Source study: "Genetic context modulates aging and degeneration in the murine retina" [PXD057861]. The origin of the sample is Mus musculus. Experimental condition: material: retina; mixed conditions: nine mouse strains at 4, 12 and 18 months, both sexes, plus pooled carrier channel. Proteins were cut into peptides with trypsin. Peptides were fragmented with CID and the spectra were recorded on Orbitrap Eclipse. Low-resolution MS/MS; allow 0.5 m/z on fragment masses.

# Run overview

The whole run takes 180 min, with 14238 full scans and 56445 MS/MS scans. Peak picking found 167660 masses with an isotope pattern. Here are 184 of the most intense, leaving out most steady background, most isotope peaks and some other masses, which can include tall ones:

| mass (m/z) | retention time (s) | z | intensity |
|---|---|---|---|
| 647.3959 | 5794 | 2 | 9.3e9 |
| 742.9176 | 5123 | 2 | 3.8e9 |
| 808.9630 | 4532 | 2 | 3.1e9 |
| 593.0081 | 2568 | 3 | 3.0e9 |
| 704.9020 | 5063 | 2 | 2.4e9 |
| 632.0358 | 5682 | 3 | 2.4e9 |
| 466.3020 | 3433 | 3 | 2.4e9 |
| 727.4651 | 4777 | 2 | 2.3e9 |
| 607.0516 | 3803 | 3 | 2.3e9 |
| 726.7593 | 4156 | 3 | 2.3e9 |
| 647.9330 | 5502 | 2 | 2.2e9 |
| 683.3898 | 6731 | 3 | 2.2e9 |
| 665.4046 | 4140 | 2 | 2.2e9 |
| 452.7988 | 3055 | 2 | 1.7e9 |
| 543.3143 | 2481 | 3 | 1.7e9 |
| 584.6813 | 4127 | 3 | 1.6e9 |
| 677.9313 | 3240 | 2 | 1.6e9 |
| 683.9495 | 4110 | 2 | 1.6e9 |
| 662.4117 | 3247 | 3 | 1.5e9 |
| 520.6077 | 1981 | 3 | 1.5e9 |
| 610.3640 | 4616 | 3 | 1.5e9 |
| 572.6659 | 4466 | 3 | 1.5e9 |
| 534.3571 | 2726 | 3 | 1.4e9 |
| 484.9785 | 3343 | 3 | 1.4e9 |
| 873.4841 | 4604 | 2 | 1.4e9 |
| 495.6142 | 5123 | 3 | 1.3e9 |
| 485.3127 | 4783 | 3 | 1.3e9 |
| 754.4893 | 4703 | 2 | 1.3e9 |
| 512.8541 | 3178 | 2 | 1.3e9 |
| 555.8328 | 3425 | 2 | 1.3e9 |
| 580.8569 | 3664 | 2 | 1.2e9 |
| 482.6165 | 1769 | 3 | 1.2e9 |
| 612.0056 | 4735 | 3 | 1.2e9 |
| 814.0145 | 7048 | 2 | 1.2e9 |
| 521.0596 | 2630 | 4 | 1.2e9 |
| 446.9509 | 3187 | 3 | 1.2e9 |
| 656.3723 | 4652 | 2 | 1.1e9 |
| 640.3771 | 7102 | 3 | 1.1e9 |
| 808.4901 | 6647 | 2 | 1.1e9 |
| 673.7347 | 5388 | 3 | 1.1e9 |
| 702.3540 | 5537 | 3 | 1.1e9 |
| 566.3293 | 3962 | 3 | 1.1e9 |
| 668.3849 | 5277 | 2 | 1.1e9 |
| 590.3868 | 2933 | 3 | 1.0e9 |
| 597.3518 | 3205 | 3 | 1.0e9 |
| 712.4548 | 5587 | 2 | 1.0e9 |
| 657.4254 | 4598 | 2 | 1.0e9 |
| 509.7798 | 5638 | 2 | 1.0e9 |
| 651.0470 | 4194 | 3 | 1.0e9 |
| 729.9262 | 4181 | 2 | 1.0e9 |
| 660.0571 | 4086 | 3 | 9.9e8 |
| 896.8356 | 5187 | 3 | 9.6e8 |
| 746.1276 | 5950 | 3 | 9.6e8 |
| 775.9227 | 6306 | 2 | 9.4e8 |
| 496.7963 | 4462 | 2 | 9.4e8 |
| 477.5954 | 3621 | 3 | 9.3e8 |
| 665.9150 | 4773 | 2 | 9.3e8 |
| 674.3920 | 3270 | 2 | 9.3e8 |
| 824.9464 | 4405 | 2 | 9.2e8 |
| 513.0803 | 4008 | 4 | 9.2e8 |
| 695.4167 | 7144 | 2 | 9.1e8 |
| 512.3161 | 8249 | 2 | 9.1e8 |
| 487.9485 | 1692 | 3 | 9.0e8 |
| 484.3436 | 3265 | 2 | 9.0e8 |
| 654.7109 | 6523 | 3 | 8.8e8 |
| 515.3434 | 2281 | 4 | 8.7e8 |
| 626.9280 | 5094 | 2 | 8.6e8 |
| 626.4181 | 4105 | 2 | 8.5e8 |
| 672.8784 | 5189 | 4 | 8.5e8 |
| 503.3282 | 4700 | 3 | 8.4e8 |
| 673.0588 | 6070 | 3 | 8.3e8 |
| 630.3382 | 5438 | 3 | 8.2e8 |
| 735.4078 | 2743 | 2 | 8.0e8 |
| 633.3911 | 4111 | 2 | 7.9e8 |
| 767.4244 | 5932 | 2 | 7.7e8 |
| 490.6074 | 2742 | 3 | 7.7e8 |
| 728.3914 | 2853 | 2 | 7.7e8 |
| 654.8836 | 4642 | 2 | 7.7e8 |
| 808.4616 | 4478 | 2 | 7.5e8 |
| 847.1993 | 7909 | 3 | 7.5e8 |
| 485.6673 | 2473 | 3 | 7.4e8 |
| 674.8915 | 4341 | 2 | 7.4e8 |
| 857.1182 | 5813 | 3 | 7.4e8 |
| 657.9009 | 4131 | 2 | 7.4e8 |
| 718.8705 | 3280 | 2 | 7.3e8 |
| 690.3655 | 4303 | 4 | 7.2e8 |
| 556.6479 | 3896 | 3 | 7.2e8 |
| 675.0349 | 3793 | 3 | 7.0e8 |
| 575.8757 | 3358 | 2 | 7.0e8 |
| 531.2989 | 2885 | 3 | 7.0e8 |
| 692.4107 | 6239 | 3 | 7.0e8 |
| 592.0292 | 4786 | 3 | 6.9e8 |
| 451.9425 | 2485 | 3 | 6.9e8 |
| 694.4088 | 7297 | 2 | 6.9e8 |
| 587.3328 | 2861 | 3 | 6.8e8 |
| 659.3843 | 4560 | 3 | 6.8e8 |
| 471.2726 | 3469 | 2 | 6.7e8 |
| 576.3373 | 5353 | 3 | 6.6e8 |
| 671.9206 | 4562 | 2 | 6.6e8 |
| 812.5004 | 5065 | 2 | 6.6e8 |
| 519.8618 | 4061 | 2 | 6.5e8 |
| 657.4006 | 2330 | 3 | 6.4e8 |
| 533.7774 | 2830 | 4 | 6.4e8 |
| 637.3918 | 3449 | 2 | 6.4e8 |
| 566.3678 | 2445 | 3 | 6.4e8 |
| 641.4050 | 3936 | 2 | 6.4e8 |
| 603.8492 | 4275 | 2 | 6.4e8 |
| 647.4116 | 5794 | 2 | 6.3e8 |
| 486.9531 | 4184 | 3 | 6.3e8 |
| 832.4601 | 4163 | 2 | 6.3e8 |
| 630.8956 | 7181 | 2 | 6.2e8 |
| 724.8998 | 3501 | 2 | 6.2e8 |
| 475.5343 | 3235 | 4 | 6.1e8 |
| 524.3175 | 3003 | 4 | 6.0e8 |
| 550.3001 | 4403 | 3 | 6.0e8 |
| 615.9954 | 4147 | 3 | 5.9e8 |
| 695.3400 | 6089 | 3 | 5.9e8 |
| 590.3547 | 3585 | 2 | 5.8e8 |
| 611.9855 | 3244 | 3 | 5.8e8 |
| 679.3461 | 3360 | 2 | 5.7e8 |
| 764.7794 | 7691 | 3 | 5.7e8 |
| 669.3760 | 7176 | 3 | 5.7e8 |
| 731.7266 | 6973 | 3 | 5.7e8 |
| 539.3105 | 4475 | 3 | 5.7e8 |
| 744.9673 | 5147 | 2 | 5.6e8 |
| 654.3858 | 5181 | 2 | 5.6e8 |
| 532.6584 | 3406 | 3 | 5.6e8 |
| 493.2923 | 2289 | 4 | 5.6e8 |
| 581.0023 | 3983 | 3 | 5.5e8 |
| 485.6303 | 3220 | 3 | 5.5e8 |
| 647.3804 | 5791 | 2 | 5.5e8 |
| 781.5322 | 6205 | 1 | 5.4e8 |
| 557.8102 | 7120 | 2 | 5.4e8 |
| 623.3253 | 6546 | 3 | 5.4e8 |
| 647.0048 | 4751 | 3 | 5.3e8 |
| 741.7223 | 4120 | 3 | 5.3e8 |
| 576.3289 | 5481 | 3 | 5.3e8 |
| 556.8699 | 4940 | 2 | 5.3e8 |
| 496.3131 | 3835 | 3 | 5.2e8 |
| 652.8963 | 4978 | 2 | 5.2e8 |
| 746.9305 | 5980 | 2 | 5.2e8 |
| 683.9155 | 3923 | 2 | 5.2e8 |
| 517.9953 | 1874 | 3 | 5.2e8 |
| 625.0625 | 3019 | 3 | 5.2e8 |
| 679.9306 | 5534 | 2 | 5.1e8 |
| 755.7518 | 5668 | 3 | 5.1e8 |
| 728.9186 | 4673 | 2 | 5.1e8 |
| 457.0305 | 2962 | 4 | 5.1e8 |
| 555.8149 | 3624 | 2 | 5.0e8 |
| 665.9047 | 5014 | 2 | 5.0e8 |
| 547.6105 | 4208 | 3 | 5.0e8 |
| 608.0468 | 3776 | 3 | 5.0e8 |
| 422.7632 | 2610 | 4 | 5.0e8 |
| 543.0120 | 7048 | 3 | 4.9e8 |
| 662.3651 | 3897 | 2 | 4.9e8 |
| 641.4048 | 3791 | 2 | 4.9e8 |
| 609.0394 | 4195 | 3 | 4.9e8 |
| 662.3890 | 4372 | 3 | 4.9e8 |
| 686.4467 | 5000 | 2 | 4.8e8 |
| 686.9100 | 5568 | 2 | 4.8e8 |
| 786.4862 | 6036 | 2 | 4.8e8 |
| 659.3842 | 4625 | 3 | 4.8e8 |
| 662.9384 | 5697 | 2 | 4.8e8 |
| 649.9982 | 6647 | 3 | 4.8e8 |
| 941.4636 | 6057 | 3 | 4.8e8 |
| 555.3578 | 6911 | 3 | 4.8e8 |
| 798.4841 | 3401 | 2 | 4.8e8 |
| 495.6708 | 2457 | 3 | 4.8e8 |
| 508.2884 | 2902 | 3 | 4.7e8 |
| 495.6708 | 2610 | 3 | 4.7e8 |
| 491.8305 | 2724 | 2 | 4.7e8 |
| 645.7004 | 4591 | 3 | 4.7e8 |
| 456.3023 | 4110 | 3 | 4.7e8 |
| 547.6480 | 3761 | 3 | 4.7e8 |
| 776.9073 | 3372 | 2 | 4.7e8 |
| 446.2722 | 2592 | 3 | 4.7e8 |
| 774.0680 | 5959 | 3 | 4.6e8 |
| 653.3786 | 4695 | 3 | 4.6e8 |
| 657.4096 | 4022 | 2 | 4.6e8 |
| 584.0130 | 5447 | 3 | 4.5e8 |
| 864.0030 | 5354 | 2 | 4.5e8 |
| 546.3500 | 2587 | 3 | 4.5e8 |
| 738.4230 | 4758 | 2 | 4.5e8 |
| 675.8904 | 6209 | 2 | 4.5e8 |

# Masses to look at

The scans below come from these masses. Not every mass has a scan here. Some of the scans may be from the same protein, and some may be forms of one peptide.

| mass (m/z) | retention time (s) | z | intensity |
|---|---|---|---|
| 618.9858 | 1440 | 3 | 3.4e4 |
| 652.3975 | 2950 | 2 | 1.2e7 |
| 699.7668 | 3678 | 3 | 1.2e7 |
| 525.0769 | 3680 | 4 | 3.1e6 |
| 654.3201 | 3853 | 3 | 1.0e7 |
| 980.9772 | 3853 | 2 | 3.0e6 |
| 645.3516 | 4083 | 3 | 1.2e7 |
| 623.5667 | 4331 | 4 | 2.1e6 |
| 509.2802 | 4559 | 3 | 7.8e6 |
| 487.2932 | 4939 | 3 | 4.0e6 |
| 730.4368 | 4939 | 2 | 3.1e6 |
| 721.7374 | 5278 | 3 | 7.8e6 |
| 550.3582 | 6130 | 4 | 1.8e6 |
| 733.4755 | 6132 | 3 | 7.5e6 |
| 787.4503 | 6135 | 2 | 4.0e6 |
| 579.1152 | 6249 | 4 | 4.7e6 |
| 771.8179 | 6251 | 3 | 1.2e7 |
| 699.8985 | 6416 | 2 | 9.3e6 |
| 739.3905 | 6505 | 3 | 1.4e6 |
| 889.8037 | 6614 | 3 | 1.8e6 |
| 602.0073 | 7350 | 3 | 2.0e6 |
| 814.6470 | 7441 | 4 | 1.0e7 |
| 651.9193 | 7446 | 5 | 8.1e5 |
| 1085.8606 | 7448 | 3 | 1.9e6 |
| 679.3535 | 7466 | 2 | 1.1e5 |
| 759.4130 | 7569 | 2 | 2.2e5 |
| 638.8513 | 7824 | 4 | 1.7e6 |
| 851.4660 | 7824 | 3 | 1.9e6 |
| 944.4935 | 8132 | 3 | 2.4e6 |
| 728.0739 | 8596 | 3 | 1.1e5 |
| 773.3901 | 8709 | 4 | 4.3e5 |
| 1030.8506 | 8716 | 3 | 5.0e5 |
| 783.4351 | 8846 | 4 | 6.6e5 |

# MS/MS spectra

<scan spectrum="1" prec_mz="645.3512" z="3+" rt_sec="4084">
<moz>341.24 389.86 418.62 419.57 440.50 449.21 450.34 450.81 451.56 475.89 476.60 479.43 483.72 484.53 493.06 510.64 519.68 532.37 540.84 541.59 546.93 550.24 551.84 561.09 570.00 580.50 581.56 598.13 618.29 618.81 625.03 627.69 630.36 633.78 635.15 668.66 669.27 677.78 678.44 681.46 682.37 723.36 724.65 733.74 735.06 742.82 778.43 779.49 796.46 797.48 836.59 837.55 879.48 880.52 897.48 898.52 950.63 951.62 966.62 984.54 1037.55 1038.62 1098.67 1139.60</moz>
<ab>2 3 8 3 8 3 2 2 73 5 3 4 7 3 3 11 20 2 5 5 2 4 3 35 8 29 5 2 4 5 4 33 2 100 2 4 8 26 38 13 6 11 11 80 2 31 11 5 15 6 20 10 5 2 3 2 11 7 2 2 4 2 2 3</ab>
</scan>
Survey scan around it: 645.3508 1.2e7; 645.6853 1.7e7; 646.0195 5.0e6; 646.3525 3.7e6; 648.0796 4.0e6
Leading candidate: [TMTpro]-SSPFINSTDTEK[TMTpro]
Certainty: 0.99
Other possibilities: none
Protein: Solute carrier family 12 member 5 (Slc12a5, Q91V14)
Ion assignments: 451.56 is y1 | 475.89 is b6(2+) | 479.43 is b2 | 493.06 is y6(2+) | 510.64 is b7-H2O(2+) | 519.68 is b7(2+) | 561.09 is b8-H2O(2+) | 570.00 is b8(2+) | 580.50 is y2 | 581.56 is y2 13C | 627.69 is b9(2+) | 677.78 is b10(2+) | 681.46 is y3 | 682.37 is y3 13C | 723.36 is b4 | 733.74 is b11-H2O(2+) | 742.82 is b11(2+) | 778.43 is y4-H2O | 796.46 is y4 | 797.48 is y4 13C | 836.59 is b5 | 837.55 is b5 13C | 897.48 is y5 | 950.63 is b6 | 951.62 is b6 13C | 966.62 is y6-H2O | 984.54 is y6 | 1037.55 is b7 | 1038.62 is b7 13C | 1098.67 is y7

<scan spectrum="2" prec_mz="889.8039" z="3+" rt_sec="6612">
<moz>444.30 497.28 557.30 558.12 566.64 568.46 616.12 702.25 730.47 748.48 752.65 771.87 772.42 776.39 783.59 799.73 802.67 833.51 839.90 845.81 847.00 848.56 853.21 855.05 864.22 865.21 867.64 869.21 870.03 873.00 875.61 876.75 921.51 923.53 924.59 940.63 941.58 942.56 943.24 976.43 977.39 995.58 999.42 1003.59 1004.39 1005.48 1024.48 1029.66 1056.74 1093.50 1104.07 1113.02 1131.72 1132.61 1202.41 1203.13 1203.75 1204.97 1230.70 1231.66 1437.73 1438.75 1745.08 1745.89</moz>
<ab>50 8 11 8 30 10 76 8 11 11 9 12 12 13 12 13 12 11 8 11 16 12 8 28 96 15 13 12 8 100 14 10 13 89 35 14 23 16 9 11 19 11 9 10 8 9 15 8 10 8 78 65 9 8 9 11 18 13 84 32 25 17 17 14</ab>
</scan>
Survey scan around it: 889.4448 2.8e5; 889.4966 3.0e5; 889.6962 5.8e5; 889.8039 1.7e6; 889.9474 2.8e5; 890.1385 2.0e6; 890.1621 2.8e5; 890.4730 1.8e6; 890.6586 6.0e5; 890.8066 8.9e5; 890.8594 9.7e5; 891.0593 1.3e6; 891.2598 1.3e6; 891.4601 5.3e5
Leading candidate: [TMTpro]-EVGWVQQVPNTTTPPATLPSSGP
Certainty: 0.90
Other possibilities: none
Protein: Cytoglobin (Cygb, Q9CX80)
Ion assignments: 444.30 is y5 | 557.30 is y6 | 566.64 is b7(2+) | 616.12 is b8(2+) | 748.48 is a4 | 771.87 is b11(2+) | 776.39 is b4 | 864.22 is b13-H2O(2+) | 873.00 is b13(2+) | 875.61 is b5 | 921.51 is b14(2+) | 923.53 is y10 | 924.59 is y10 13C | 1003.59 is b6 | 1005.48 is b16(2+) | 1024.48 is y11 | 1113.02 is b18(2+) | 1131.72 is b7 | 1132.61 is b7 13C | 1230.70 is b8 | 1231.66 is b8 13C | 1437.73 is y15 | 1438.75 is y15 13C | 1745.08 is b13 | 1745.89 is b13 13C

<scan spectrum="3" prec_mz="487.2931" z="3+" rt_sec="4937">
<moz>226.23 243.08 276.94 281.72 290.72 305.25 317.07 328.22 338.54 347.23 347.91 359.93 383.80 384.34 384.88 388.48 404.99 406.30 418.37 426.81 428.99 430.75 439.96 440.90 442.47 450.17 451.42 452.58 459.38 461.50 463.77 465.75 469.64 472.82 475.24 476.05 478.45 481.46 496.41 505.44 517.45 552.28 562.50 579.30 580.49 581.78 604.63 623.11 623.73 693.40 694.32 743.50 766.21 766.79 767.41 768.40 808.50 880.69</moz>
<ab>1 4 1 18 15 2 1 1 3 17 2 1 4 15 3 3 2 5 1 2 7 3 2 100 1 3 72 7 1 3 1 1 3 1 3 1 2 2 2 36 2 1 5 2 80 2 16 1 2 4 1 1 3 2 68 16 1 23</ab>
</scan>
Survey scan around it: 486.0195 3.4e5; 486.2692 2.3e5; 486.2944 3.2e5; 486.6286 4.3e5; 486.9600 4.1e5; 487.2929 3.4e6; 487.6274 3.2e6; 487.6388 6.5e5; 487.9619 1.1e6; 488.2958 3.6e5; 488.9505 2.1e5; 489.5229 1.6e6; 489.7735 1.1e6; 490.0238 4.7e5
Leading candidate: [TMTpro]-IGEYLEK[TMTpro]
Certainty: 0.85
Other possibilities: none
Ion assignments: 290.72 is y2(2+) | 347.23 is y3(2+) | 384.34 is b4(2+) | 428.99 is y4(2+) | 440.90 is b5(2+) | 451.42 is y1 | 452.58 is y1 13C | 475.24 is b2 | 505.44 is b6(2+) | 562.50 is y2-H2O | 580.49 is y2 | 604.63 is b3 | 693.40 is y3 | 694.32 is y3 13C | 767.41 is b4 | 768.40 is b4 13C | 880.69 is b5

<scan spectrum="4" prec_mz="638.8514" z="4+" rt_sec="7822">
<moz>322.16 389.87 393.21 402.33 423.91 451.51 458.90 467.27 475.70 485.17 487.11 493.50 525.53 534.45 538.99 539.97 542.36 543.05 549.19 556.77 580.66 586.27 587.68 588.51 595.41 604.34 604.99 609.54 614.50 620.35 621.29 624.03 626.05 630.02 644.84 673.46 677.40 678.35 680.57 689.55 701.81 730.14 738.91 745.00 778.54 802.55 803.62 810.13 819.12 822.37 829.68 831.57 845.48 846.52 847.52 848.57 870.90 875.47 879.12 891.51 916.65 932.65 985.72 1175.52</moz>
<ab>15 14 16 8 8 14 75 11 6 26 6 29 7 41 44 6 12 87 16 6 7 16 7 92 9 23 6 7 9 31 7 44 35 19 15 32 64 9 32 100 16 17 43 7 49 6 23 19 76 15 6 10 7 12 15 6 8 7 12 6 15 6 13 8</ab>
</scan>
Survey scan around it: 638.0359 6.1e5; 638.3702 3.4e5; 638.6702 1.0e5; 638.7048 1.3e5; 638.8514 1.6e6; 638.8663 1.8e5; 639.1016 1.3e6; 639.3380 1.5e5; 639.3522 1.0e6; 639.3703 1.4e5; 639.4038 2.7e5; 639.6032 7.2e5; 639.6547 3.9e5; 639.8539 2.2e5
Leading candidate: [TMTpro]-LGITNLC[Carbamidomethyl]VIGGDGSLTGANLFR
Certainty: 0.99
Other possibilities: none
Protein: ATP-dependent 6-phosphofructokinase, platelet type (Pfkp, Q9WUA3)
Ion assignments: 322.16 is y2 | 389.87 is y7(2+) | 458.90 is b6(2+) | 538.99 is b7(2+) | 588.51 is b3 | 595.41 is y12-H2O(2+) | 604.34 is y12(2+) | 620.35 is y5 | 621.29 is y5 13C | 677.40 is y6 | 678.35 is y6 13C | 689.55 is b4 or y14(2+) | 730.14 is y15-H2O(2+) | 738.91 is y15(2+) | 778.54 is y7 | 803.62 is b5 | 810.13 is y16-H2O(2+) | 819.12 is y16(2+) | 831.57 is b14(2+) | 875.47 is y17(2+) | 879.12 is b15-H2O(2+) | 891.51 is y8 | 916.65 is b6 | 932.65 is y18(2+)

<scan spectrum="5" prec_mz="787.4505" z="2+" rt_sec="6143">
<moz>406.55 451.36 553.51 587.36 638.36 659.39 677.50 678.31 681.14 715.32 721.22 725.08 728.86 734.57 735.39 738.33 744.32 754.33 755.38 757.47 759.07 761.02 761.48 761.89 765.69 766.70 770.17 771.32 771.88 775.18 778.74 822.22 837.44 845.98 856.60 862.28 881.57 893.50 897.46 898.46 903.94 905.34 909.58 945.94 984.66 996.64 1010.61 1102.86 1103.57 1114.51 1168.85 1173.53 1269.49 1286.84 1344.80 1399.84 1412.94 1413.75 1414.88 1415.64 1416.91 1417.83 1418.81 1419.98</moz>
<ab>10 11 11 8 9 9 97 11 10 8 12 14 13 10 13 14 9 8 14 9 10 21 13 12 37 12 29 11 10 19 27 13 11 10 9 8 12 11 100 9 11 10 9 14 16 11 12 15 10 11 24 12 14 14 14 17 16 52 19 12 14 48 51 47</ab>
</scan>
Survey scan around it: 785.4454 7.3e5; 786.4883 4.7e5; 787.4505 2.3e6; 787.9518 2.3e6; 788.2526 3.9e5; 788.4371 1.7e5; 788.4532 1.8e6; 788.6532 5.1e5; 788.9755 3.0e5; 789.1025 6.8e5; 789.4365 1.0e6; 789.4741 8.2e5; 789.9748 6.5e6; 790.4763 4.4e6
Leading candidate: [TMTpro]-TFQTDLYLLR
Certainty: 0.99
Other possibilities: none
Protein: BBSome complex member BBS1 (Bbs1, Q3V3N7)
Ion assignments: 553.51 is b2 | 677.50 is y5 | 678.31 is y5 13C | 778.74 is p-H2O(2+) | 893.50 is y7 | 897.46 is b5 | 898.46 is b5 13C | 1010.61 is b6 | 1168.85 is y9 | 1173.53 is b7 | 1286.84 is b8 | 1399.84 is b9

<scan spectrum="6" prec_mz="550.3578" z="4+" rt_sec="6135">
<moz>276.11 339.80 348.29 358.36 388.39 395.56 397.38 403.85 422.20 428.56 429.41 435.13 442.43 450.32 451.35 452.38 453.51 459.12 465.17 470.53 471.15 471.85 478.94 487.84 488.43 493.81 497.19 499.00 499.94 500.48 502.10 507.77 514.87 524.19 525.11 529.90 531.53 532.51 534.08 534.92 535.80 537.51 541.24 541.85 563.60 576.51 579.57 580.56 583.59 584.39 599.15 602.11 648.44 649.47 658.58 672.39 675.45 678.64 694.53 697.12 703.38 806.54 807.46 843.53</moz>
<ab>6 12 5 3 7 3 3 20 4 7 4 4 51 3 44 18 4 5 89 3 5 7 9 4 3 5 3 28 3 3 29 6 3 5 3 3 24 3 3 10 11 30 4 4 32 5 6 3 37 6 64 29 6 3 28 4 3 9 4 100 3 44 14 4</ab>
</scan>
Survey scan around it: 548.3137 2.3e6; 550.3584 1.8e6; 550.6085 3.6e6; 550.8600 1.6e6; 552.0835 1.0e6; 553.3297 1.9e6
Leading candidate: [TMTpro]-LLFQPVAELK[TMTpro]K[TMTpro]
Certainty: 0.99
Other possibilities: none
Protein: ATP-dependent 6-phosphofructokinase, platelet type (Pfkp, Q9WUA3)
Ion assignments: 339.80 is b3(2+) | 403.85 is b4(2+) | 442.43 is y2(2+) | 451.35 is y1 | 465.17 is y7(3+) | 499.00 is y3(2+) | 502.10 is b6(2+) | 531.53 is b2 | 532.51 is b2 13C | 537.51 is b7(2+) | 563.60 is y4(2+) | 599.15 is y5(2+) | 602.11 is b8(2+) | 658.58 is b9(2+) | 678.64 is b3 | 697.12 is y7(2+) | 806.54 is b4 | 807.46 is b4 13C

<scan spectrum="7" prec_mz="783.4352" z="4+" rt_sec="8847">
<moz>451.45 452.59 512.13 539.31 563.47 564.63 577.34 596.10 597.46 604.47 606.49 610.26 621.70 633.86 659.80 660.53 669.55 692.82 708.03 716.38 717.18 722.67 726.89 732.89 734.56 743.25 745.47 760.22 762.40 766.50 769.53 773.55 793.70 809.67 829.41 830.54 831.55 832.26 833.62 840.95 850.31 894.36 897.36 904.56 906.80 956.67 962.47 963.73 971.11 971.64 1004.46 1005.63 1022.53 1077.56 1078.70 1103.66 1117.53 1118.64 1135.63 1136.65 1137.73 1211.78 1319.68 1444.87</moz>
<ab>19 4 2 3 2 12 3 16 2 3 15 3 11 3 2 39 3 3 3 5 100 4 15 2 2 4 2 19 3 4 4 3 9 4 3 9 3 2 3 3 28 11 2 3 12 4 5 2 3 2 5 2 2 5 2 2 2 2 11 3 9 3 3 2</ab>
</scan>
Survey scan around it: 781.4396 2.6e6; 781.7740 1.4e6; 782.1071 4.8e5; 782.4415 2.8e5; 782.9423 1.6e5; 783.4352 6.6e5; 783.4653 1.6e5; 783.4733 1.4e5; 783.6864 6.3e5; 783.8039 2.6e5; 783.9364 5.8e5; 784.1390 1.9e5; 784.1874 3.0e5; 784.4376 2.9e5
Leading candidate: [TMTpro]-GIETGAEDLEILPNGLTFFSTGLK[TMTpro]
Certainty: 0.99
Other possibilities: none
Protein: Serum paraoxonase/arylesterase 1 (Pon1, P52430)
Ion assignments: 451.45 is y1 | 452.59 is y1 13C | 564.63 is y2 | 596.10 is b9(2+) | 604.47 is b3 | 621.70 is y3 | 660.53 is b10(2+) | 717.18 is b11(2+) | 722.67 is y4 | 773.55 is b12(2+) | 793.70 is y12(2+) | 809.67 is y5 | 833.62 is b6 | 850.31 is y13(2+) | 906.80 is y14(2+) | 956.67 is y6 | 971.11 is y15(2+) | 1077.56 is b8 | 1078.70 is b8 13C | 1103.66 is y7

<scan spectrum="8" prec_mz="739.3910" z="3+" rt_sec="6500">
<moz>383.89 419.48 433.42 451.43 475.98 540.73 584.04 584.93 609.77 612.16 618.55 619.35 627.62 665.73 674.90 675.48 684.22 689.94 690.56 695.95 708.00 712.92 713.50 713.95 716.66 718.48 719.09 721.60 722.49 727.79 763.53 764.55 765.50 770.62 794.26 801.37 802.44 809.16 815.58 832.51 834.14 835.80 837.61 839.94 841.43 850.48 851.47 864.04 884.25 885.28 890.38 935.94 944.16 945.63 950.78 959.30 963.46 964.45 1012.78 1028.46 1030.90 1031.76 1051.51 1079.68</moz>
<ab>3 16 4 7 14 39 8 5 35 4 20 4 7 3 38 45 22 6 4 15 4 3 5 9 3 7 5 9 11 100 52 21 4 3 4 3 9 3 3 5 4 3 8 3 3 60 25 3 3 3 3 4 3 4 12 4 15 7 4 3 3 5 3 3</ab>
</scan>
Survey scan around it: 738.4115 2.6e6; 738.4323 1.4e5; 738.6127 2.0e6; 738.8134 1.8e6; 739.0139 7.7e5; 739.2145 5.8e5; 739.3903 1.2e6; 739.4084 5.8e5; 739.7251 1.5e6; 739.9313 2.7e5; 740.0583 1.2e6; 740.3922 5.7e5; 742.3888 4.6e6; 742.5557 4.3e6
Leading candidate: [TMTpro]-AYVQALESSLSPMSTTAR
Certainty: 0.90
Other possibilities: none
Protein: BBSome complex member BBS1 (Bbs1, Q3V3N7)
Ion assignments: 419.48 is b5(2+) | 475.98 is b6(2+) | 618.55 is b9-H2O(2+) | 674.90 is b10-H2O(2+) | 684.22 is b10(2+) | 690.56 is y13(2+) | 727.79 is b11(2+) | 763.53 is y7 | 764.55 is y7 13C | 837.61 is b5 | 850.48 is y8 | 851.47 is y8 13C | 950.78 is b6 | 963.46 is y9 | 964.45 is y9 13C | 1079.68 is b7

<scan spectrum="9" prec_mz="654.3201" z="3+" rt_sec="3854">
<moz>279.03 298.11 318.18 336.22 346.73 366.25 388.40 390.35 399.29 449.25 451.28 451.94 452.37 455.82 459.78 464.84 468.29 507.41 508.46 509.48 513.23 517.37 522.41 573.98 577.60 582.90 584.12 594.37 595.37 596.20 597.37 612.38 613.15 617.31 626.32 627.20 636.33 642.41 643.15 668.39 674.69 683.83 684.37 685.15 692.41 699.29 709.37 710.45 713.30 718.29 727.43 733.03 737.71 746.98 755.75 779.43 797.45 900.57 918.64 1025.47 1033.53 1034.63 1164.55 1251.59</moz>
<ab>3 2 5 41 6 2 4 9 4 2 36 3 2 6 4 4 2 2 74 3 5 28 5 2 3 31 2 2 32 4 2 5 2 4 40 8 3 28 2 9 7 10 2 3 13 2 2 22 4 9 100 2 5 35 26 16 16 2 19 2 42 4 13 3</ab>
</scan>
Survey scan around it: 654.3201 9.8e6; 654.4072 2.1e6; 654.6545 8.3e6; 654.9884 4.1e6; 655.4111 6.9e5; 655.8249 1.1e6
Leading candidate: [TMTpro]-YEASYDMSDSGK[TMTpro]
Certainty: 0.99
Other possibilities: none
Protein: ATP-dependent 6-phosphofructokinase, platelet type (Pfkp, Q9WUA3)
Ion assignments: 399.29 is y5(2+) | 451.28 is y1 | 455.82 is y6-H2O(2+) | 464.84 is y6(2+) | 468.29 is b1 | 508.46 is y2 | 509.48 is y2 13C | 517.37 is b6(2+) | 522.41 is y7(2+) | 573.98 is b7-H2O(2+) | 582.90 is b7(2+) | 595.37 is y3 | 596.20 is y3 13C | 597.37 is b2 | 617.31 is b8-H2O(2+) | 626.32 is b8(2+) | 668.39 is b3 | 683.83 is b9(2+) | 692.41 is y4-H2O | 710.45 is y4 | 718.29 is b10-H2O(2+) | 727.43 is b10(2+) | 746.98 is b11-H2O(2+) | 755.75 is b11(2+) | 779.43 is y5-H2O | 797.45 is y5 | 900.57 is b5-H2O | 918.64 is b5 | 1033.53 is b6 | 1034.63 is b6 13C | 1164.55 is b7 | 1251.59 is b8

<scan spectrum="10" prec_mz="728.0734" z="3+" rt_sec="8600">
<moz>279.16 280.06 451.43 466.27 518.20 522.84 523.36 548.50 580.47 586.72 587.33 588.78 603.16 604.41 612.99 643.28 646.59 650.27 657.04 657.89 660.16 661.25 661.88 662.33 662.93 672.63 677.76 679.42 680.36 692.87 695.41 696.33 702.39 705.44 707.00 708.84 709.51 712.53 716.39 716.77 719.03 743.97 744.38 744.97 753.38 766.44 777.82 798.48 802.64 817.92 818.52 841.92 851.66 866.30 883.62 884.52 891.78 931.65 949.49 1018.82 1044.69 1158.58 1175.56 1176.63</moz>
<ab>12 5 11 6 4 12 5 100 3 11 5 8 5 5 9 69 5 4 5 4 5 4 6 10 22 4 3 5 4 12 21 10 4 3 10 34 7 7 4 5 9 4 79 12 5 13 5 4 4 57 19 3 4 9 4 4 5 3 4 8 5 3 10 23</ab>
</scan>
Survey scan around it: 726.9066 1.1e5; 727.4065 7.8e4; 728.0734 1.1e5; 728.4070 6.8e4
Leading candidate: [TMTpro]-YAFNMLQLMAFPK[TMTpro]
Certainty: 0.99
Other possibilities: none
Protein: phosphatidylinositol-3,4-bisphosphate 4-phosphatase (Inpp4b, E9PVM1)
Ion assignments: 451.43 is y1 | 522.84 is b6(2+) | 548.50 is y2 | 586.72 is b7(2+) | 643.28 is b8(2+) | 695.41 is y3 | 696.33 is y3 13C | 708.84 is b9(2+) | 744.38 is b10(2+) | 766.44 is y4 | 817.92 is b11(2+) | 866.30 is b12(2+) | 931.65 is b5 | 1044.69 is b6

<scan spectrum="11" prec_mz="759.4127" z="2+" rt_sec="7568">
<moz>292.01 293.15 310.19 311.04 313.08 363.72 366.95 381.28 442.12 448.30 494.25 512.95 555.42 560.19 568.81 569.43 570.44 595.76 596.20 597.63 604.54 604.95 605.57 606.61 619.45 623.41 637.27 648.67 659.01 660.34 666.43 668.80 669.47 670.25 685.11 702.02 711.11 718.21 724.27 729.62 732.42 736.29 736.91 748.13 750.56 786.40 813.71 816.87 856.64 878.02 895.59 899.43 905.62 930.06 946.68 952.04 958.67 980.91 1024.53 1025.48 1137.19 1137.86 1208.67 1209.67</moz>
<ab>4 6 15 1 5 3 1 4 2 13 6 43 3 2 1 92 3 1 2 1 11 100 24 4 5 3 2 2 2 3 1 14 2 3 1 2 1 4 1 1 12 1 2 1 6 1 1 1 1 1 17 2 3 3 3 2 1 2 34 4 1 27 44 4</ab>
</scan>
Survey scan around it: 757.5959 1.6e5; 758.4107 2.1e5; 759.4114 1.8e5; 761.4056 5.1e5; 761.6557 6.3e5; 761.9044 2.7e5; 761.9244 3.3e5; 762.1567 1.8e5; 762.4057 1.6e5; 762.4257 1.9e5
Leading candidate: [TMTpro]-TNVLYELAQY
Certainty: 0.99
Other possibilities: none
Protein: NADPH--cytochrome P450 reductase (Por, P37040)
Ion assignments: 293.15 is y2-NH3 | 310.19 is y2 | 381.28 is y3 | 494.25 is y4 | 619.45 is b3 | 623.41 is y5 | 732.42 is b4 | 750.56 is p-H2O(2+) | 895.59 is b5 | 1024.53 is b6 | 1025.48 is b6 13C | 1137.86 is b7 | 1208.67 is b8 | 1209.67 is b8 13C

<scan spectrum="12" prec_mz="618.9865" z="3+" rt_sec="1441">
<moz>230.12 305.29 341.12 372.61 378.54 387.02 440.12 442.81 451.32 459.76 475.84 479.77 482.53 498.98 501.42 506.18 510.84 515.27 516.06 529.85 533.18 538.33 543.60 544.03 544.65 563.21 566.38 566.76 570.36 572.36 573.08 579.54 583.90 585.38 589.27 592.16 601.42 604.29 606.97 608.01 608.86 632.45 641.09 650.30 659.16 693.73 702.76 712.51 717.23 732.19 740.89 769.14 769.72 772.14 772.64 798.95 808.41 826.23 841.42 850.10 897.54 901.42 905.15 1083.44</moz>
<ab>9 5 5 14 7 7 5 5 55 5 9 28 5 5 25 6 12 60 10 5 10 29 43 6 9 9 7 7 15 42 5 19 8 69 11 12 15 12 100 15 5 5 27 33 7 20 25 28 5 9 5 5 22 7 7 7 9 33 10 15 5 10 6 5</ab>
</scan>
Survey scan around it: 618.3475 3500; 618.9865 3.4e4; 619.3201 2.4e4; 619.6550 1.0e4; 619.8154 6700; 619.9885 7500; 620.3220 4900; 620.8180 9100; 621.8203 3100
Leading candidate: [TMTpro]-SHNEEGAGGSSSK[TMTpro]
Certainty: 0.99
Other possibilities: none
Protein: phosphatidylinositol-3,4-bisphosphate 4-phosphatase (Inpp4b, E9PVM1)
Ion assignments: 451.32 is y1 | 479.77 is b6(2+) | 501.42 is a2 | 515.27 is b7(2+) | 538.33 is y2 | 543.60 is b8(2+) | 572.36 is b9(2+) | 606.97 is y10(2+) | 650.30 is b11-H2O(2+) | 702.76 is b12(2+) | 712.51 is y4 | 732.19 is y12(2+) | 826.23 is y6 | 897.54 is y7 | 901.42 is b5 | 1083.44 is y9

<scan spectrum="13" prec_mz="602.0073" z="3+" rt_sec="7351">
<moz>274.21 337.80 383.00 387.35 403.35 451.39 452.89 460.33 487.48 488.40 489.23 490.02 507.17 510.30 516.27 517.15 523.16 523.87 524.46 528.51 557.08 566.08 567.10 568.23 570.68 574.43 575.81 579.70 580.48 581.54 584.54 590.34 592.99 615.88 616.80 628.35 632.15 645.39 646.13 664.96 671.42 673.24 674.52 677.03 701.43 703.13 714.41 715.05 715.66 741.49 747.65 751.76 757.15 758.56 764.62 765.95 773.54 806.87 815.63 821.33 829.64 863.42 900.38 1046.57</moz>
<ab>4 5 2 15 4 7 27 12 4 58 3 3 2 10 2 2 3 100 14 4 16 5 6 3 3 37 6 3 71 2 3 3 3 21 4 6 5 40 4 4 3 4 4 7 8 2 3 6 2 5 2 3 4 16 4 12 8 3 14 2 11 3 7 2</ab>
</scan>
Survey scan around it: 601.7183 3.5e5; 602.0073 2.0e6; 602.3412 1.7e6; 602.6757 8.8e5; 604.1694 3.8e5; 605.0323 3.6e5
Leading candidate: [TMTpro]-GLQAVMAALANGEVR
Certainty: 0.99
Other possibilities: none
Protein: BBSome complex member BBS1 (Bbs1, Q3V3N7)
Ion assignments: 274.21 is y2 | 387.35 is b5(2+) | 403.35 is y3 | 452.89 is b6(2+) | 460.33 is y4 | 488.40 is b7(2+) | 523.87 is b8(2+) | 557.08 is y11-H2O(2+) | 566.08 is y11(2+) | 574.43 is y5 | 580.48 is b9(2+) | 615.88 is b10(2+) | 645.39 is y6 | 674.52 is b4 | 701.43 is b12(2+) | 758.56 is y7 | 765.95 is b13(2+) | 773.54 is b5 | 815.63 is b14(2+) | 829.64 is y8 | 1046.57 is b8

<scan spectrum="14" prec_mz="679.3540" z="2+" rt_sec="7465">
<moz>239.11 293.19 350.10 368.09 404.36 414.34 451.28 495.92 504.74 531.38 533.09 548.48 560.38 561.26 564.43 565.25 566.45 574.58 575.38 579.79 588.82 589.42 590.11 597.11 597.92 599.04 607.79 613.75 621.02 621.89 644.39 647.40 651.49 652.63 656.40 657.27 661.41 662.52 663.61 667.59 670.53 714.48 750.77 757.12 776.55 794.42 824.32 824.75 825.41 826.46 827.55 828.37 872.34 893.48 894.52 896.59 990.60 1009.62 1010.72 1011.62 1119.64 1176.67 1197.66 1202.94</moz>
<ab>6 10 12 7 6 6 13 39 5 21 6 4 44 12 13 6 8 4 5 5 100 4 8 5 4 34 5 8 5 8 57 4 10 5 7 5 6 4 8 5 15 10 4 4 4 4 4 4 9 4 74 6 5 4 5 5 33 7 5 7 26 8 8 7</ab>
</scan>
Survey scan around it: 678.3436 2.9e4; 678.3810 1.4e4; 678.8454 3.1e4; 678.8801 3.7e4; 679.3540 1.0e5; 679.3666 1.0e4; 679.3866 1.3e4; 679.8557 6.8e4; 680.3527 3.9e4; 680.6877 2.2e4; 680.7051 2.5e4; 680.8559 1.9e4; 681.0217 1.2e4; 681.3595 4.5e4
Leading candidate: [TMTpro]-VYFIYEGY
Certainty: 0.99
Other possibilities: none
Protein: ATP-dependent 6-phosphofructokinase, platelet type (Pfkp, Q9WUA3)
Ion assignments: 239.11 is y2 | 350.10 is y3-H2O | 368.09 is y3 | 404.36 is b1 | 531.38 is y4 | 644.39 is y5 | 670.53 is p-H2O(2+) | 714.48 is b3 | 827.55 is b4 | 828.37 is b4 13C | 990.60 is b5 | 1119.64 is b6 | 1176.67 is b7

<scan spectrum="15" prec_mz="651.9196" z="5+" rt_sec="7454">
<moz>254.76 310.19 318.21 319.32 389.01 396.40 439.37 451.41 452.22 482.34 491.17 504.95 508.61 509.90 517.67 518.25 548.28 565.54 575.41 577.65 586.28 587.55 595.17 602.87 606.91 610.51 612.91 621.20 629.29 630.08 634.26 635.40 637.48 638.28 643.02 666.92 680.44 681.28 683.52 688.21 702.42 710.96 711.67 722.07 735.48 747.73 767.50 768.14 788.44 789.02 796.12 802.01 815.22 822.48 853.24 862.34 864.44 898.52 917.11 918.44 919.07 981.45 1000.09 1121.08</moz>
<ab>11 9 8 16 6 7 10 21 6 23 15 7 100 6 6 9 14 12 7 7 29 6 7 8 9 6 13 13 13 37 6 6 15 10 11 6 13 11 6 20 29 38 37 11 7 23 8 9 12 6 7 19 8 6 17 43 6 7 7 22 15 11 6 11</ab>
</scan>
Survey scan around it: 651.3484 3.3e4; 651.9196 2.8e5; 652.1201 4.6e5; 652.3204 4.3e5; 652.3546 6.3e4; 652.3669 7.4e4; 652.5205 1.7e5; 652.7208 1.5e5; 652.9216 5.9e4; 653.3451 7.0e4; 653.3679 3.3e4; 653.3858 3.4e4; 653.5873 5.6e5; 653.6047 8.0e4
Leading candidate: [TMTpro]-NESC[Carbamidomethyl]SVNYTTDFIYQLYSEEGK[TMTpro]
Certainty: 0.99
Other possibilities: none
Protein: ATP-dependent 6-phosphofructokinase, platelet type (Pfkp, Q9WUA3)
Ion assignments: 254.76 is y2(2+) | 319.32 is y3(2+) | 451.41 is y1 | 452.22 is y1 13C | 508.61 is y2 | 548.28 is b2 | 565.54 is y7(2+) | 635.40 is b3 | 637.48 is y3 | 710.96 is y9(2+) | 788.44 is b11(2+) | 853.24 is b12-H2O(2+) or y5 | 862.34 is b12(2+) | 864.44 is b5-H2O | 898.52 is y12(2+) | 918.44 is b13(2+) | 981.45 is b6

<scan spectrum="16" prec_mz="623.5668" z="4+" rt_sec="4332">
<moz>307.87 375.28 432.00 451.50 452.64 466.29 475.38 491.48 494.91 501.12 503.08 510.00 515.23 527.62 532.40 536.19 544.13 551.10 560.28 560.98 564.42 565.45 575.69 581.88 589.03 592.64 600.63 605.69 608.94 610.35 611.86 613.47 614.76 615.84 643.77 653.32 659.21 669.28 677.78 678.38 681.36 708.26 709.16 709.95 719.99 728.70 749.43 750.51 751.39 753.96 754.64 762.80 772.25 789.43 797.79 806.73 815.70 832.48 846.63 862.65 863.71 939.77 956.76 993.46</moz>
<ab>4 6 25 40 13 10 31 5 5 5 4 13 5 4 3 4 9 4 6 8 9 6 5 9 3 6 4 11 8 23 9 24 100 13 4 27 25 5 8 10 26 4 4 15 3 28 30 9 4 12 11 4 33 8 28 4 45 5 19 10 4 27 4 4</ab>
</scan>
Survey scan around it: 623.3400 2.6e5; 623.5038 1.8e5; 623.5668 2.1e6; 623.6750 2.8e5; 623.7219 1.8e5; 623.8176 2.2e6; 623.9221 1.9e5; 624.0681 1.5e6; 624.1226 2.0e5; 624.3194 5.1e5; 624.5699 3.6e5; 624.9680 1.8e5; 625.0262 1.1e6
Leading candidate: [TMTpro]-SVEELSSTEC[Carbamidomethyl]HQWYK[TMTpro]
Certainty: 0.99
Other possibilities: none
Protein: Guanylyl cyclase-activating protein 1 (Guca1a, P43081)
Ion assignments: 307.87 is y2(2+) | 451.50 is y1 | 452.64 is y1 13C | 475.38 is b6(2+) | 491.48 is b2 | 510.00 is b7-H2O(2+) | 581.88 is y11(3+) | 592.64 is a3 | 613.47 is y6(2+) | 614.76 is y2 | 615.84 is y2 13C | 677.78 is y7(2+) | 728.70 is y8(2+) | 749.43 is b4 | 750.51 is b4 13C | 772.25 is y9(2+) | 815.70 is y10(2+) | 846.63 is b12(2+) | 862.65 is b5 | 863.71 is b5 13C | 939.77 is b13(2+)

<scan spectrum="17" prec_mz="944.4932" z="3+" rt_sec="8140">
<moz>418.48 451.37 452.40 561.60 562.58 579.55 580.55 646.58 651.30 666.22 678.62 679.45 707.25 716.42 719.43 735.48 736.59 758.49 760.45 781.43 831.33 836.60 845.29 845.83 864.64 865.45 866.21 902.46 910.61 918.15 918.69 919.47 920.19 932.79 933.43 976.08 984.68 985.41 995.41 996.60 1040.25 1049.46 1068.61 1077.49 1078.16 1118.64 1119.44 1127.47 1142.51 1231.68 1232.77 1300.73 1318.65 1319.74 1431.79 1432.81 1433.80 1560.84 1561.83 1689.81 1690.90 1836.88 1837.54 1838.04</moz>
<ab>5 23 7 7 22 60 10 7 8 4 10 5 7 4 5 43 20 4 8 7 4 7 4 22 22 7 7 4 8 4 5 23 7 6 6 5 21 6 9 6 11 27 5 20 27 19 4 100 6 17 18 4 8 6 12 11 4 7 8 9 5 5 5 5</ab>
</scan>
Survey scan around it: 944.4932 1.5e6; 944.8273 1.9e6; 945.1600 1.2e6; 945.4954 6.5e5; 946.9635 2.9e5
Leading candidate: [TMTpro]-IDINGDGELSLEEFMEGVQK[TMTpro]
Certainty: 0.99
Other possibilities: none
Protein: Guanylyl cyclase-activating protein 1 (Guca1a, P43081)
Ion assignments: 451.37 is y1 | 452.40 is y1 13C | 579.55 is y2 | 580.55 is y2 13C | 646.58 is b3 | 678.62 is y3 | 679.45 is y3 13C | 716.42 is b11(2+) | 735.48 is y4 | 736.59 is y4 13C | 760.45 is b4 | 836.60 is b13-H2O(2+) | 845.83 is b13(2+) | 864.64 is y5 | 865.45 is y5 13C | 984.68 is b15(2+) | 995.41 is y6 | 996.60 is y6 13C | 1040.25 is b16-H2O(2+) | 1049.46 is b16(2+) | 1068.61 is b17-H2O(2+) | 1077.49 is b17(2+) | 1118.64 is b8 | 1119.44 is b8 13C | 1127.47 is b18(2+) | 1142.51 is y7 | 1231.68 is b9 | 1300.73 is b10-H2O | 1318.65 is b10 | 1319.74 is b10 13C | 1431.79 is b11 | 1432.81 is b11 13C | 1560.84 is b12 | 1561.83 is b12 13C | 1689.81 is b13 | 1690.90 is b13 13C | 1836.88 is b14

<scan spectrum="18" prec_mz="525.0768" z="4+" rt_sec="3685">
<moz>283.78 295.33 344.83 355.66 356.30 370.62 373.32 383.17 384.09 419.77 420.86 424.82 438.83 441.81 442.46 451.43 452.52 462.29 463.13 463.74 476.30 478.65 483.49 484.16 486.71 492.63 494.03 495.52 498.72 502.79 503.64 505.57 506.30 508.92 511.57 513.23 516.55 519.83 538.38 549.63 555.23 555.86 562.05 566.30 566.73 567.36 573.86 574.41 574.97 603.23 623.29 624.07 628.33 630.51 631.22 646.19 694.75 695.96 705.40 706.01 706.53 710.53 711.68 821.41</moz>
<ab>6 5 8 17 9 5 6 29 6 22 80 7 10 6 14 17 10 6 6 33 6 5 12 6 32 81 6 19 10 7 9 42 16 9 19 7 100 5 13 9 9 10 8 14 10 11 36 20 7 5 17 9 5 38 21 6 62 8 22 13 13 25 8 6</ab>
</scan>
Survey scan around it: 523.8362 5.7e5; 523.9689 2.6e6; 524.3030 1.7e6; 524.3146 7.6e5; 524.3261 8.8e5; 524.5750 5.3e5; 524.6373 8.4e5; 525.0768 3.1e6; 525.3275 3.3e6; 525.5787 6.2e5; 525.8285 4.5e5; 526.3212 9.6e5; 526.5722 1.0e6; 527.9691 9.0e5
Leading candidate: [TMTpro]-K[TMTpro]GPALAIQSGDK[TMTpro]
Certainty: 0.99
Other possibilities: none
Protein: RNA-binding protein 14 (Rbm14, Q8C2Q3)
Ion assignments: 419.77 is y5(2+) | 451.43 is y1 | 476.30 is y6(2+) | 538.38 is b5(2+) | 566.30 is y2 | 573.86 is b6(2+) | 623.29 is y3 | 630.51 is b7(2+) | 694.75 is b8(2+) | 710.53 is y4 | 711.68 is y4 13C | 821.41 is y5-NH3

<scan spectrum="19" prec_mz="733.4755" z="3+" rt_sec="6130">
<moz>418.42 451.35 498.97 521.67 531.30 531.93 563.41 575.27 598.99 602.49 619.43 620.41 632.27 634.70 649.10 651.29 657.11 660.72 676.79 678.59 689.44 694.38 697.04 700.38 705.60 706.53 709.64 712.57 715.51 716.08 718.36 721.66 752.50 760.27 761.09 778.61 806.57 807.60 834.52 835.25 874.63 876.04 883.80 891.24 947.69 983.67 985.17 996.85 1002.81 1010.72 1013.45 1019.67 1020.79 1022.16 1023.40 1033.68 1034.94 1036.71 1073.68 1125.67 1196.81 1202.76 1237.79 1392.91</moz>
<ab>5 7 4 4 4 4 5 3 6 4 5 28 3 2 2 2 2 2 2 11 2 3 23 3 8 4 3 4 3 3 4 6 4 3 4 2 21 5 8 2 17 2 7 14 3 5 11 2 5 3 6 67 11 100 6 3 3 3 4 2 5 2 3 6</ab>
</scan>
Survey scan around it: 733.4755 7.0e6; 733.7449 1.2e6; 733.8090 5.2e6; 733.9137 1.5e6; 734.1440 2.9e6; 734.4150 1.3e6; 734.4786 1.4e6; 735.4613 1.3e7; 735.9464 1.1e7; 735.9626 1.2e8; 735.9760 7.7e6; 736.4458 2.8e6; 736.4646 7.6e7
Same neutral mass as scan 6, in a different charge state and at about the same time. Recurring here: that scan's b3, b4, y1, y5(2+) and y7(2+).
Leading candidate: [TMTpro]-LLFQPVAELK[TMTpro]K[TMTpro]
Certainty: 0.99
Other possibilities: none
Protein: ATP-dependent 6-phosphofructokinase, platelet type (Pfkp, Q9WUA3)
Ion assignments: 418.42 is b1 | 451.35 is y1 | 598.99 is y5(2+) | 678.59 is b3 | 697.04 is y7(2+) | 761.09 is y8(2+) | 806.57 is b4 | 807.60 is b4 13C | 834.52 is y9(2+) | 874.63 is b10(2+) | 883.80 is y2 | 891.24 is y10(2+) | 996.85 is y3 | 1002.81 is b6 | 1073.68 is b7 | 1196.81 is y5 | 1202.76 is b8 | 1392.91 is y7

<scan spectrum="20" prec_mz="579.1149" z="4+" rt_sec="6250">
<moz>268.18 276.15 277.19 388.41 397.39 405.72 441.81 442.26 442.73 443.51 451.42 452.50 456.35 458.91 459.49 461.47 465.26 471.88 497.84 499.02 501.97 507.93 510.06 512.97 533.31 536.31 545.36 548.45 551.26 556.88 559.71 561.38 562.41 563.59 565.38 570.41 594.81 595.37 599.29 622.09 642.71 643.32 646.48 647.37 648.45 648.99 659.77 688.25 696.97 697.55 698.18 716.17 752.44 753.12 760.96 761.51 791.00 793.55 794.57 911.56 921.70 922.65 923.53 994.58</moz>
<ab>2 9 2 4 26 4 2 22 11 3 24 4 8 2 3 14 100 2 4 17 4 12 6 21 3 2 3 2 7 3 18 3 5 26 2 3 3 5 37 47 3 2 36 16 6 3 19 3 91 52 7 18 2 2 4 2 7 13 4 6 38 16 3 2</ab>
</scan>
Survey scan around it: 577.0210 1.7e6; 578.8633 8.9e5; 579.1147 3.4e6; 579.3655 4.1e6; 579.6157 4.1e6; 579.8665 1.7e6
Relative to scan 19, this peptide measures about 115.03 Da heavier. Recurring here: scan 19's y1, y5(2+), y7(2+) and y8(2+). Shifted by that mass: scan 19's b1 to 533.31 (b2 here), b3 to 793.55 (b4 here), b4 to 921.70 (b5 here).
Leading candidate: [TMTpro]-DLLFQPVAELK[TMTpro]K[TMTpro]
Certainty: 0.99
Other possibilities: none
Protein: ATP-dependent 6-phosphofructokinase, platelet type (Pfkp, Q9WUA3)
Ion assignments: 397.39 is b4(2+) | 442.26 is y2(2+) | 451.42 is y1 | 452.50 is y1 13C | 461.47 is b5(2+) | 465.26 is y7(3+) | 499.02 is y3(2+) | 507.93 is y8(3+) | 510.06 is b6(2+) | 533.31 is b2 | 559.71 is b7(2+) | 563.59 is y4(2+) | 599.29 is y5(2+) | 646.48 is b3 | 647.37 is b3 13C | 659.77 is b9(2+) | 696.97 is y7(2+) | 716.17 is b10(2+) | 760.96 is y8(2+) | 793.55 is b4 | 794.57 is b4 13C | 921.70 is b5 | 922.65 is b5 13C

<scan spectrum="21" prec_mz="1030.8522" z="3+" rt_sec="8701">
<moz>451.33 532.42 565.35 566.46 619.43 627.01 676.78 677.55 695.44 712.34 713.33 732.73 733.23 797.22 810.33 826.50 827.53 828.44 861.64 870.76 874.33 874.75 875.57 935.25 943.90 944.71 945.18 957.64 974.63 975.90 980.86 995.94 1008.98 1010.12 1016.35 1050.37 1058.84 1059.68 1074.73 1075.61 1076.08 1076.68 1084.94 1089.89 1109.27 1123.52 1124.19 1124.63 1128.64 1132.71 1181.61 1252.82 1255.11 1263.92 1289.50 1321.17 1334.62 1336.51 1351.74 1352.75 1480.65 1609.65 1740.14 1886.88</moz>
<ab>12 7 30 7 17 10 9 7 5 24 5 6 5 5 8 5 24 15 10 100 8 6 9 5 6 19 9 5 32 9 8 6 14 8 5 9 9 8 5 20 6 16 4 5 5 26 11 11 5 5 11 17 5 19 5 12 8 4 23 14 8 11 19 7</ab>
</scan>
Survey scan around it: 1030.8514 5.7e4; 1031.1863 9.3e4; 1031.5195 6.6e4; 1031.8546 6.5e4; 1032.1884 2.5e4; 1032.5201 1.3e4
Leading candidate: [TMTpro]-NLSPSASQYVEQMFETFDFNK[TMTpro]
Certainty: 0.99
Other possibilities: none
Protein: Guanylyl cyclase-activating protein 1 (Guca1a, P43081)
Ion assignments: 451.33 is y1 | 532.42 is b2 | 565.35 is y2 | 566.46 is y2 13C | 619.43 is b3 | 627.01 is b9(2+) | 676.78 is b10(2+) or y8(2+) | 695.44 is y3-NH3 | 712.34 is y3 | 713.33 is y3 13C | 827.53 is y4 | 828.44 is y4 13C | 861.64 is b13-H2O(2+) or y11-H2O(2+) | 870.76 is y11(2+) or b13(2+) | 874.33 is b6 | 935.25 is b14-H2O(2+) | 957.64 is y5-NH3 | 974.63 is y5 | 1008.98 is b15(2+) | 1050.37 is b16-H2O(2+) | 1075.61 is y6 | 1109.27 is y15(2+) | 1123.52 is b17-H2O(2+) | 1132.71 is b17(2+) | 1252.82 is b9 | 1263.92 is b19(2+) | 1351.74 is y8 or b10 | 1480.65 is b11 | 1740.14 is b13 or y11 | 1886.88 is b14

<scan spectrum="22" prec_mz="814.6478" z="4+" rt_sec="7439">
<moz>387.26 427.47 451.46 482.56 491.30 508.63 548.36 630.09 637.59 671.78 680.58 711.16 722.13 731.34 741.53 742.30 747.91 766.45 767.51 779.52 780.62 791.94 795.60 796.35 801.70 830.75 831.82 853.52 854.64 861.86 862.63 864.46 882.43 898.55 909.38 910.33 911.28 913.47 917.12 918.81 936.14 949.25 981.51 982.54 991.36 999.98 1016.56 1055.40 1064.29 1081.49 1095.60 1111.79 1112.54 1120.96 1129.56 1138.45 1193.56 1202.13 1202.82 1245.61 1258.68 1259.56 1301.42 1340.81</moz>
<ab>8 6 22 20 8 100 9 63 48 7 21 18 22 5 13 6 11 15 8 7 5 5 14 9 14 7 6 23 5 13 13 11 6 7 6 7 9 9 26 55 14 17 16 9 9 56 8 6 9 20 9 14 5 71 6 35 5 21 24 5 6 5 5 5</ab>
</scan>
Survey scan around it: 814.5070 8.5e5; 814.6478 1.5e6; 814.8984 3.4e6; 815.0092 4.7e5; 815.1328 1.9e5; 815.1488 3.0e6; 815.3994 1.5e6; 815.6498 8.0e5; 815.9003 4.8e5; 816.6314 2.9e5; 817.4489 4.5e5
The same neutral mass as scan 15, at another charge and at about the same time. Recurring here: scan 15's b6, b12(2+), b13(2+), y1, y2, y3, y9(2+) and y12(2+).
Leading candidate: [TMTpro]-NESC[Carbamidomethyl]SVNYTTDFIYQLYSEEGK[TMTpro]
Certainty: 0.99
Other possibilities: none
Protein: ATP-dependent 6-phosphofructokinase, platelet type (Pfkp, Q9WUA3)
Ion assignments: 427.47 is y5(2+) | 451.46 is y1 | 508.63 is y2 | 548.36 is b2 | 637.59 is y3 | 680.58 is b9(2+) | 711.16 is y9(2+) | 766.45 is y4 | 767.51 is y4 13C | 779.52 is b11-H2O(2+) | 795.60 is b4 | 853.52 is y5 | 854.64 is y5 13C | 861.86 is b12(2+) | 864.46 is b5-H2O | 882.43 is b5 | 898.55 is y12(2+) | 918.81 is b13(2+) | 949.25 is y13(2+) | 981.51 is b6 | 982.54 is b6 13C | 999.98 is b14(2+) or y14(2+) | 1016.56 is y6 | 1064.29 is b15(2+) | 1081.49 is y15(2+) | 1095.60 is b7 | 1111.79 is b16-H2O(2+) or y7-H2O | 1120.96 is b16(2+) | 1138.45 is y16(2+) | 1202.13 is b17(2+) | 1245.61 is b18(2+) | 1258.68 is b8 | 1259.56 is b8 13C | 1301.42 is b19-H2O(2+)

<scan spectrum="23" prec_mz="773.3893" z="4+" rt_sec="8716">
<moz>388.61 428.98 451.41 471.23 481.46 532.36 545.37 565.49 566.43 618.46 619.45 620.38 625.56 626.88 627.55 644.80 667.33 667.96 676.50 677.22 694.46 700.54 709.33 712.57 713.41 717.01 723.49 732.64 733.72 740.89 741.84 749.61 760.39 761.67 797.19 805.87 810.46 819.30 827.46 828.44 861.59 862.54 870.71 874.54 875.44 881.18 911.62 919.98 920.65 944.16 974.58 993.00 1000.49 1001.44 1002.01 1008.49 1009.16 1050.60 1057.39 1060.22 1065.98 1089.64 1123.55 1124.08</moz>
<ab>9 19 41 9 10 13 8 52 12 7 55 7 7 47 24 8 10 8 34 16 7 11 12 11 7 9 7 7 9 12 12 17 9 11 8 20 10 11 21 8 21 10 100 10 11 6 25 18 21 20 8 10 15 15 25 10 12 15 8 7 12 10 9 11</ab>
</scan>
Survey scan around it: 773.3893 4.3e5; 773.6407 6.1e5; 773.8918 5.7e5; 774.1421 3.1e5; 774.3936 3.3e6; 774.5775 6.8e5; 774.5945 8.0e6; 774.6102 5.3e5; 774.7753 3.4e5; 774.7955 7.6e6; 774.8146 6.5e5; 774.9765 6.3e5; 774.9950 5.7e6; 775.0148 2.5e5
Same neutral mass as scan 21, in a different charge state and at about the same time. Shared peaks include that scan's b6, b9(2+), b15(2+), y1, y2, y3, y4 and y5.
Leading candidate: [TMTpro]-NLSPSASQYVEQMFETFDFNK[TMTpro]
Certainty: 0.99
Other possibilities: none
Protein: Guanylyl cyclase-activating protein 1 (Guca1a, P43081)
Ion assignments: 451.41 is y1 | 532.36 is b2 | 545.37 is b8(2+) | 565.49 is y2 | 566.43 is y2 13C | 619.45 is b3 | 620.38 is b3 13C | 626.88 is b9(2+) | 676.50 is b10(2+) | 694.46 is y3-H2O | 712.57 is y3 | 740.89 is b11(2+) | 805.87 is y10(2+) | 810.46 is y4-NH3 | 827.46 is y4 | 828.44 is y4 13C | 861.59 is b13-H2O(2+) or y11-H2O(2+) | 870.71 is y11(2+) or b13(2+) | 874.54 is b6 | 919.98 is y12(2+) | 944.16 is b14(2+) | 974.58 is y5 | 1008.49 is b15(2+) | 1089.64 is b8

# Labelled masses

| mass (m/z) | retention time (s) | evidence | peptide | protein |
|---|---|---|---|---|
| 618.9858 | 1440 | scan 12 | [TMTpro]-SHNEEGAGGSSSK[TMTpro] | Inpp4b |
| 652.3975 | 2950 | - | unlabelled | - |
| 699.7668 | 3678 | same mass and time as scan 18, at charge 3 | [TMTpro]-K[TMTpro]GPALAIQSGDK[TMTpro] | Rbm14 |
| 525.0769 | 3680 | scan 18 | [TMTpro]-K[TMTpro]GPALAIQSGDK[TMTpro] | Rbm14 |
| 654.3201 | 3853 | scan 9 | [TMTpro]-YEASYDMSDSGK[TMTpro] | Pfkp |
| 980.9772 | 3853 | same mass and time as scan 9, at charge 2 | [TMTpro]-YEASYDMSDSGK[TMTpro] | Pfkp |
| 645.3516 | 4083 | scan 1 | [TMTpro]-SSPFINSTDTEK[TMTpro] | Slc12a5 |
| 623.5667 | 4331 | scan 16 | [TMTpro]-SVEELSSTEC[Carbamidomethyl]HQWYK[TMTpro] | Guca1a |
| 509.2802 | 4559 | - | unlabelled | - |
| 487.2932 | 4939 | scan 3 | [TMTpro]-IGEYLEK[TMTpro] | - |
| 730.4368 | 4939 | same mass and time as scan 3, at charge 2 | [TMTpro]-IGEYLEK[TMTpro] | - |
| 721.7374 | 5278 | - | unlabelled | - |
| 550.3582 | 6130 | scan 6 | [TMTpro]-LLFQPVAELK[TMTpro]K[TMTpro] | Pfkp |
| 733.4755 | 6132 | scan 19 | [TMTpro]-LLFQPVAELK[TMTpro]K[TMTpro] | Pfkp |
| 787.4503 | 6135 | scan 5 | [TMTpro]-TFQTDLYLLR | Bbs1 |
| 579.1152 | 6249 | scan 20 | [TMTpro]-DLLFQPVAELK[TMTpro]K[TMTpro] | Pfkp |
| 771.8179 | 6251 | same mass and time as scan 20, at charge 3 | [TMTpro]-DLLFQPVAELK[TMTpro]K[TMTpro] | Pfkp |
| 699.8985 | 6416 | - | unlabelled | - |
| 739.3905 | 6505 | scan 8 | [TMTpro]-AYVQALESSLSPMSTTAR | Bbs1 |
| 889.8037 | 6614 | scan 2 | [TMTpro]-EVGWVQQVPNTTTPPATLPSSGP | Cygb |
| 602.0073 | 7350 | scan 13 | [TMTpro]-GLQAVMAALANGEVR | Bbs1 |
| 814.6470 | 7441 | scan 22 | [TMTpro]-NESC[Carbamidomethyl]SVNYTTDFIYQLYSEEGK[TMTpro] | Pfkp |
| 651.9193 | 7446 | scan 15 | [TMTpro]-NESC[Carbamidomethyl]SVNYTTDFIYQLYSEEGK[TMTpro] | Pfkp |
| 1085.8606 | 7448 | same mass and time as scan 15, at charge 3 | [TMTpro]-NESC[Carbamidomethyl]SVNYTTDFIYQLYSEEGK[TMTpro] | Pfkp |
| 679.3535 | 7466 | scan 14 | [TMTpro]-VYFIYEGY | Pfkp |
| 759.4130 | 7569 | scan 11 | [TMTpro]-TNVLYELAQY | Por |
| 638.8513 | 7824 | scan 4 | [TMTpro]-LGITNLC[Carbamidomethyl]VIGGDGSLTGANLFR | Pfkp |
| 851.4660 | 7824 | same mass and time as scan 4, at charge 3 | [TMTpro]-LGITNLC[Carbamidomethyl]VIGGDGSLTGANLFR | Pfkp |
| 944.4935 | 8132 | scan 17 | [TMTpro]-IDINGDGELSLEEFMEGVQK[TMTpro] | Guca1a |
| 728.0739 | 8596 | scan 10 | [TMTpro]-YAFNMLQLMAFPK[TMTpro] | Inpp4b |
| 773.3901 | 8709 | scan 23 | [TMTpro]-NLSPSASQYVEQMFETFDFNK[TMTpro] | Guca1a |
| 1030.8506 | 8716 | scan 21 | [TMTpro]-NLSPSASQYVEQMFETFDFNK[TMTpro] | Guca1a |
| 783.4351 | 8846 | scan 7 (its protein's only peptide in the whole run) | [TMTpro]-GIETGAEDLEILPNGLTFFSTGLK[TMTpro] | Pon1 (rests on one peptide) |

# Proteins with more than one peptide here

- Scans 4, 6, 9, 14, 15, 19, 20 and 22: 6 peptides of ATP-dependent 6-phosphofructokinase, platelet type (Pfkp, Q9WUA3). These scans cover residues 56-63, 116-137, 637-658, 725-736 and 763-774 of its 784 residues.
- Scans 5, 8 and 13: 3 peptides of BBSome complex member BBS1 (Bbs1, Q3V3N7). These scans cover residues 342-356, 451-460 and 466-483 of its 593 residues.
- Scans 10 and 12: 2 peptides of phosphatidylinositol-3,4-bisphosphate 4-phosphatase (Inpp4b, E9PVM1). These scans cover residues 547-559 and 901-913 of its 927 residues.
- Scans 16, 17, 21 and 23: 3 peptides of Guanylyl cyclase-activating protein 1 (Guca1a, P43081). These scans cover residues 9-23, 47-67 and 143-162 of its 202 residues.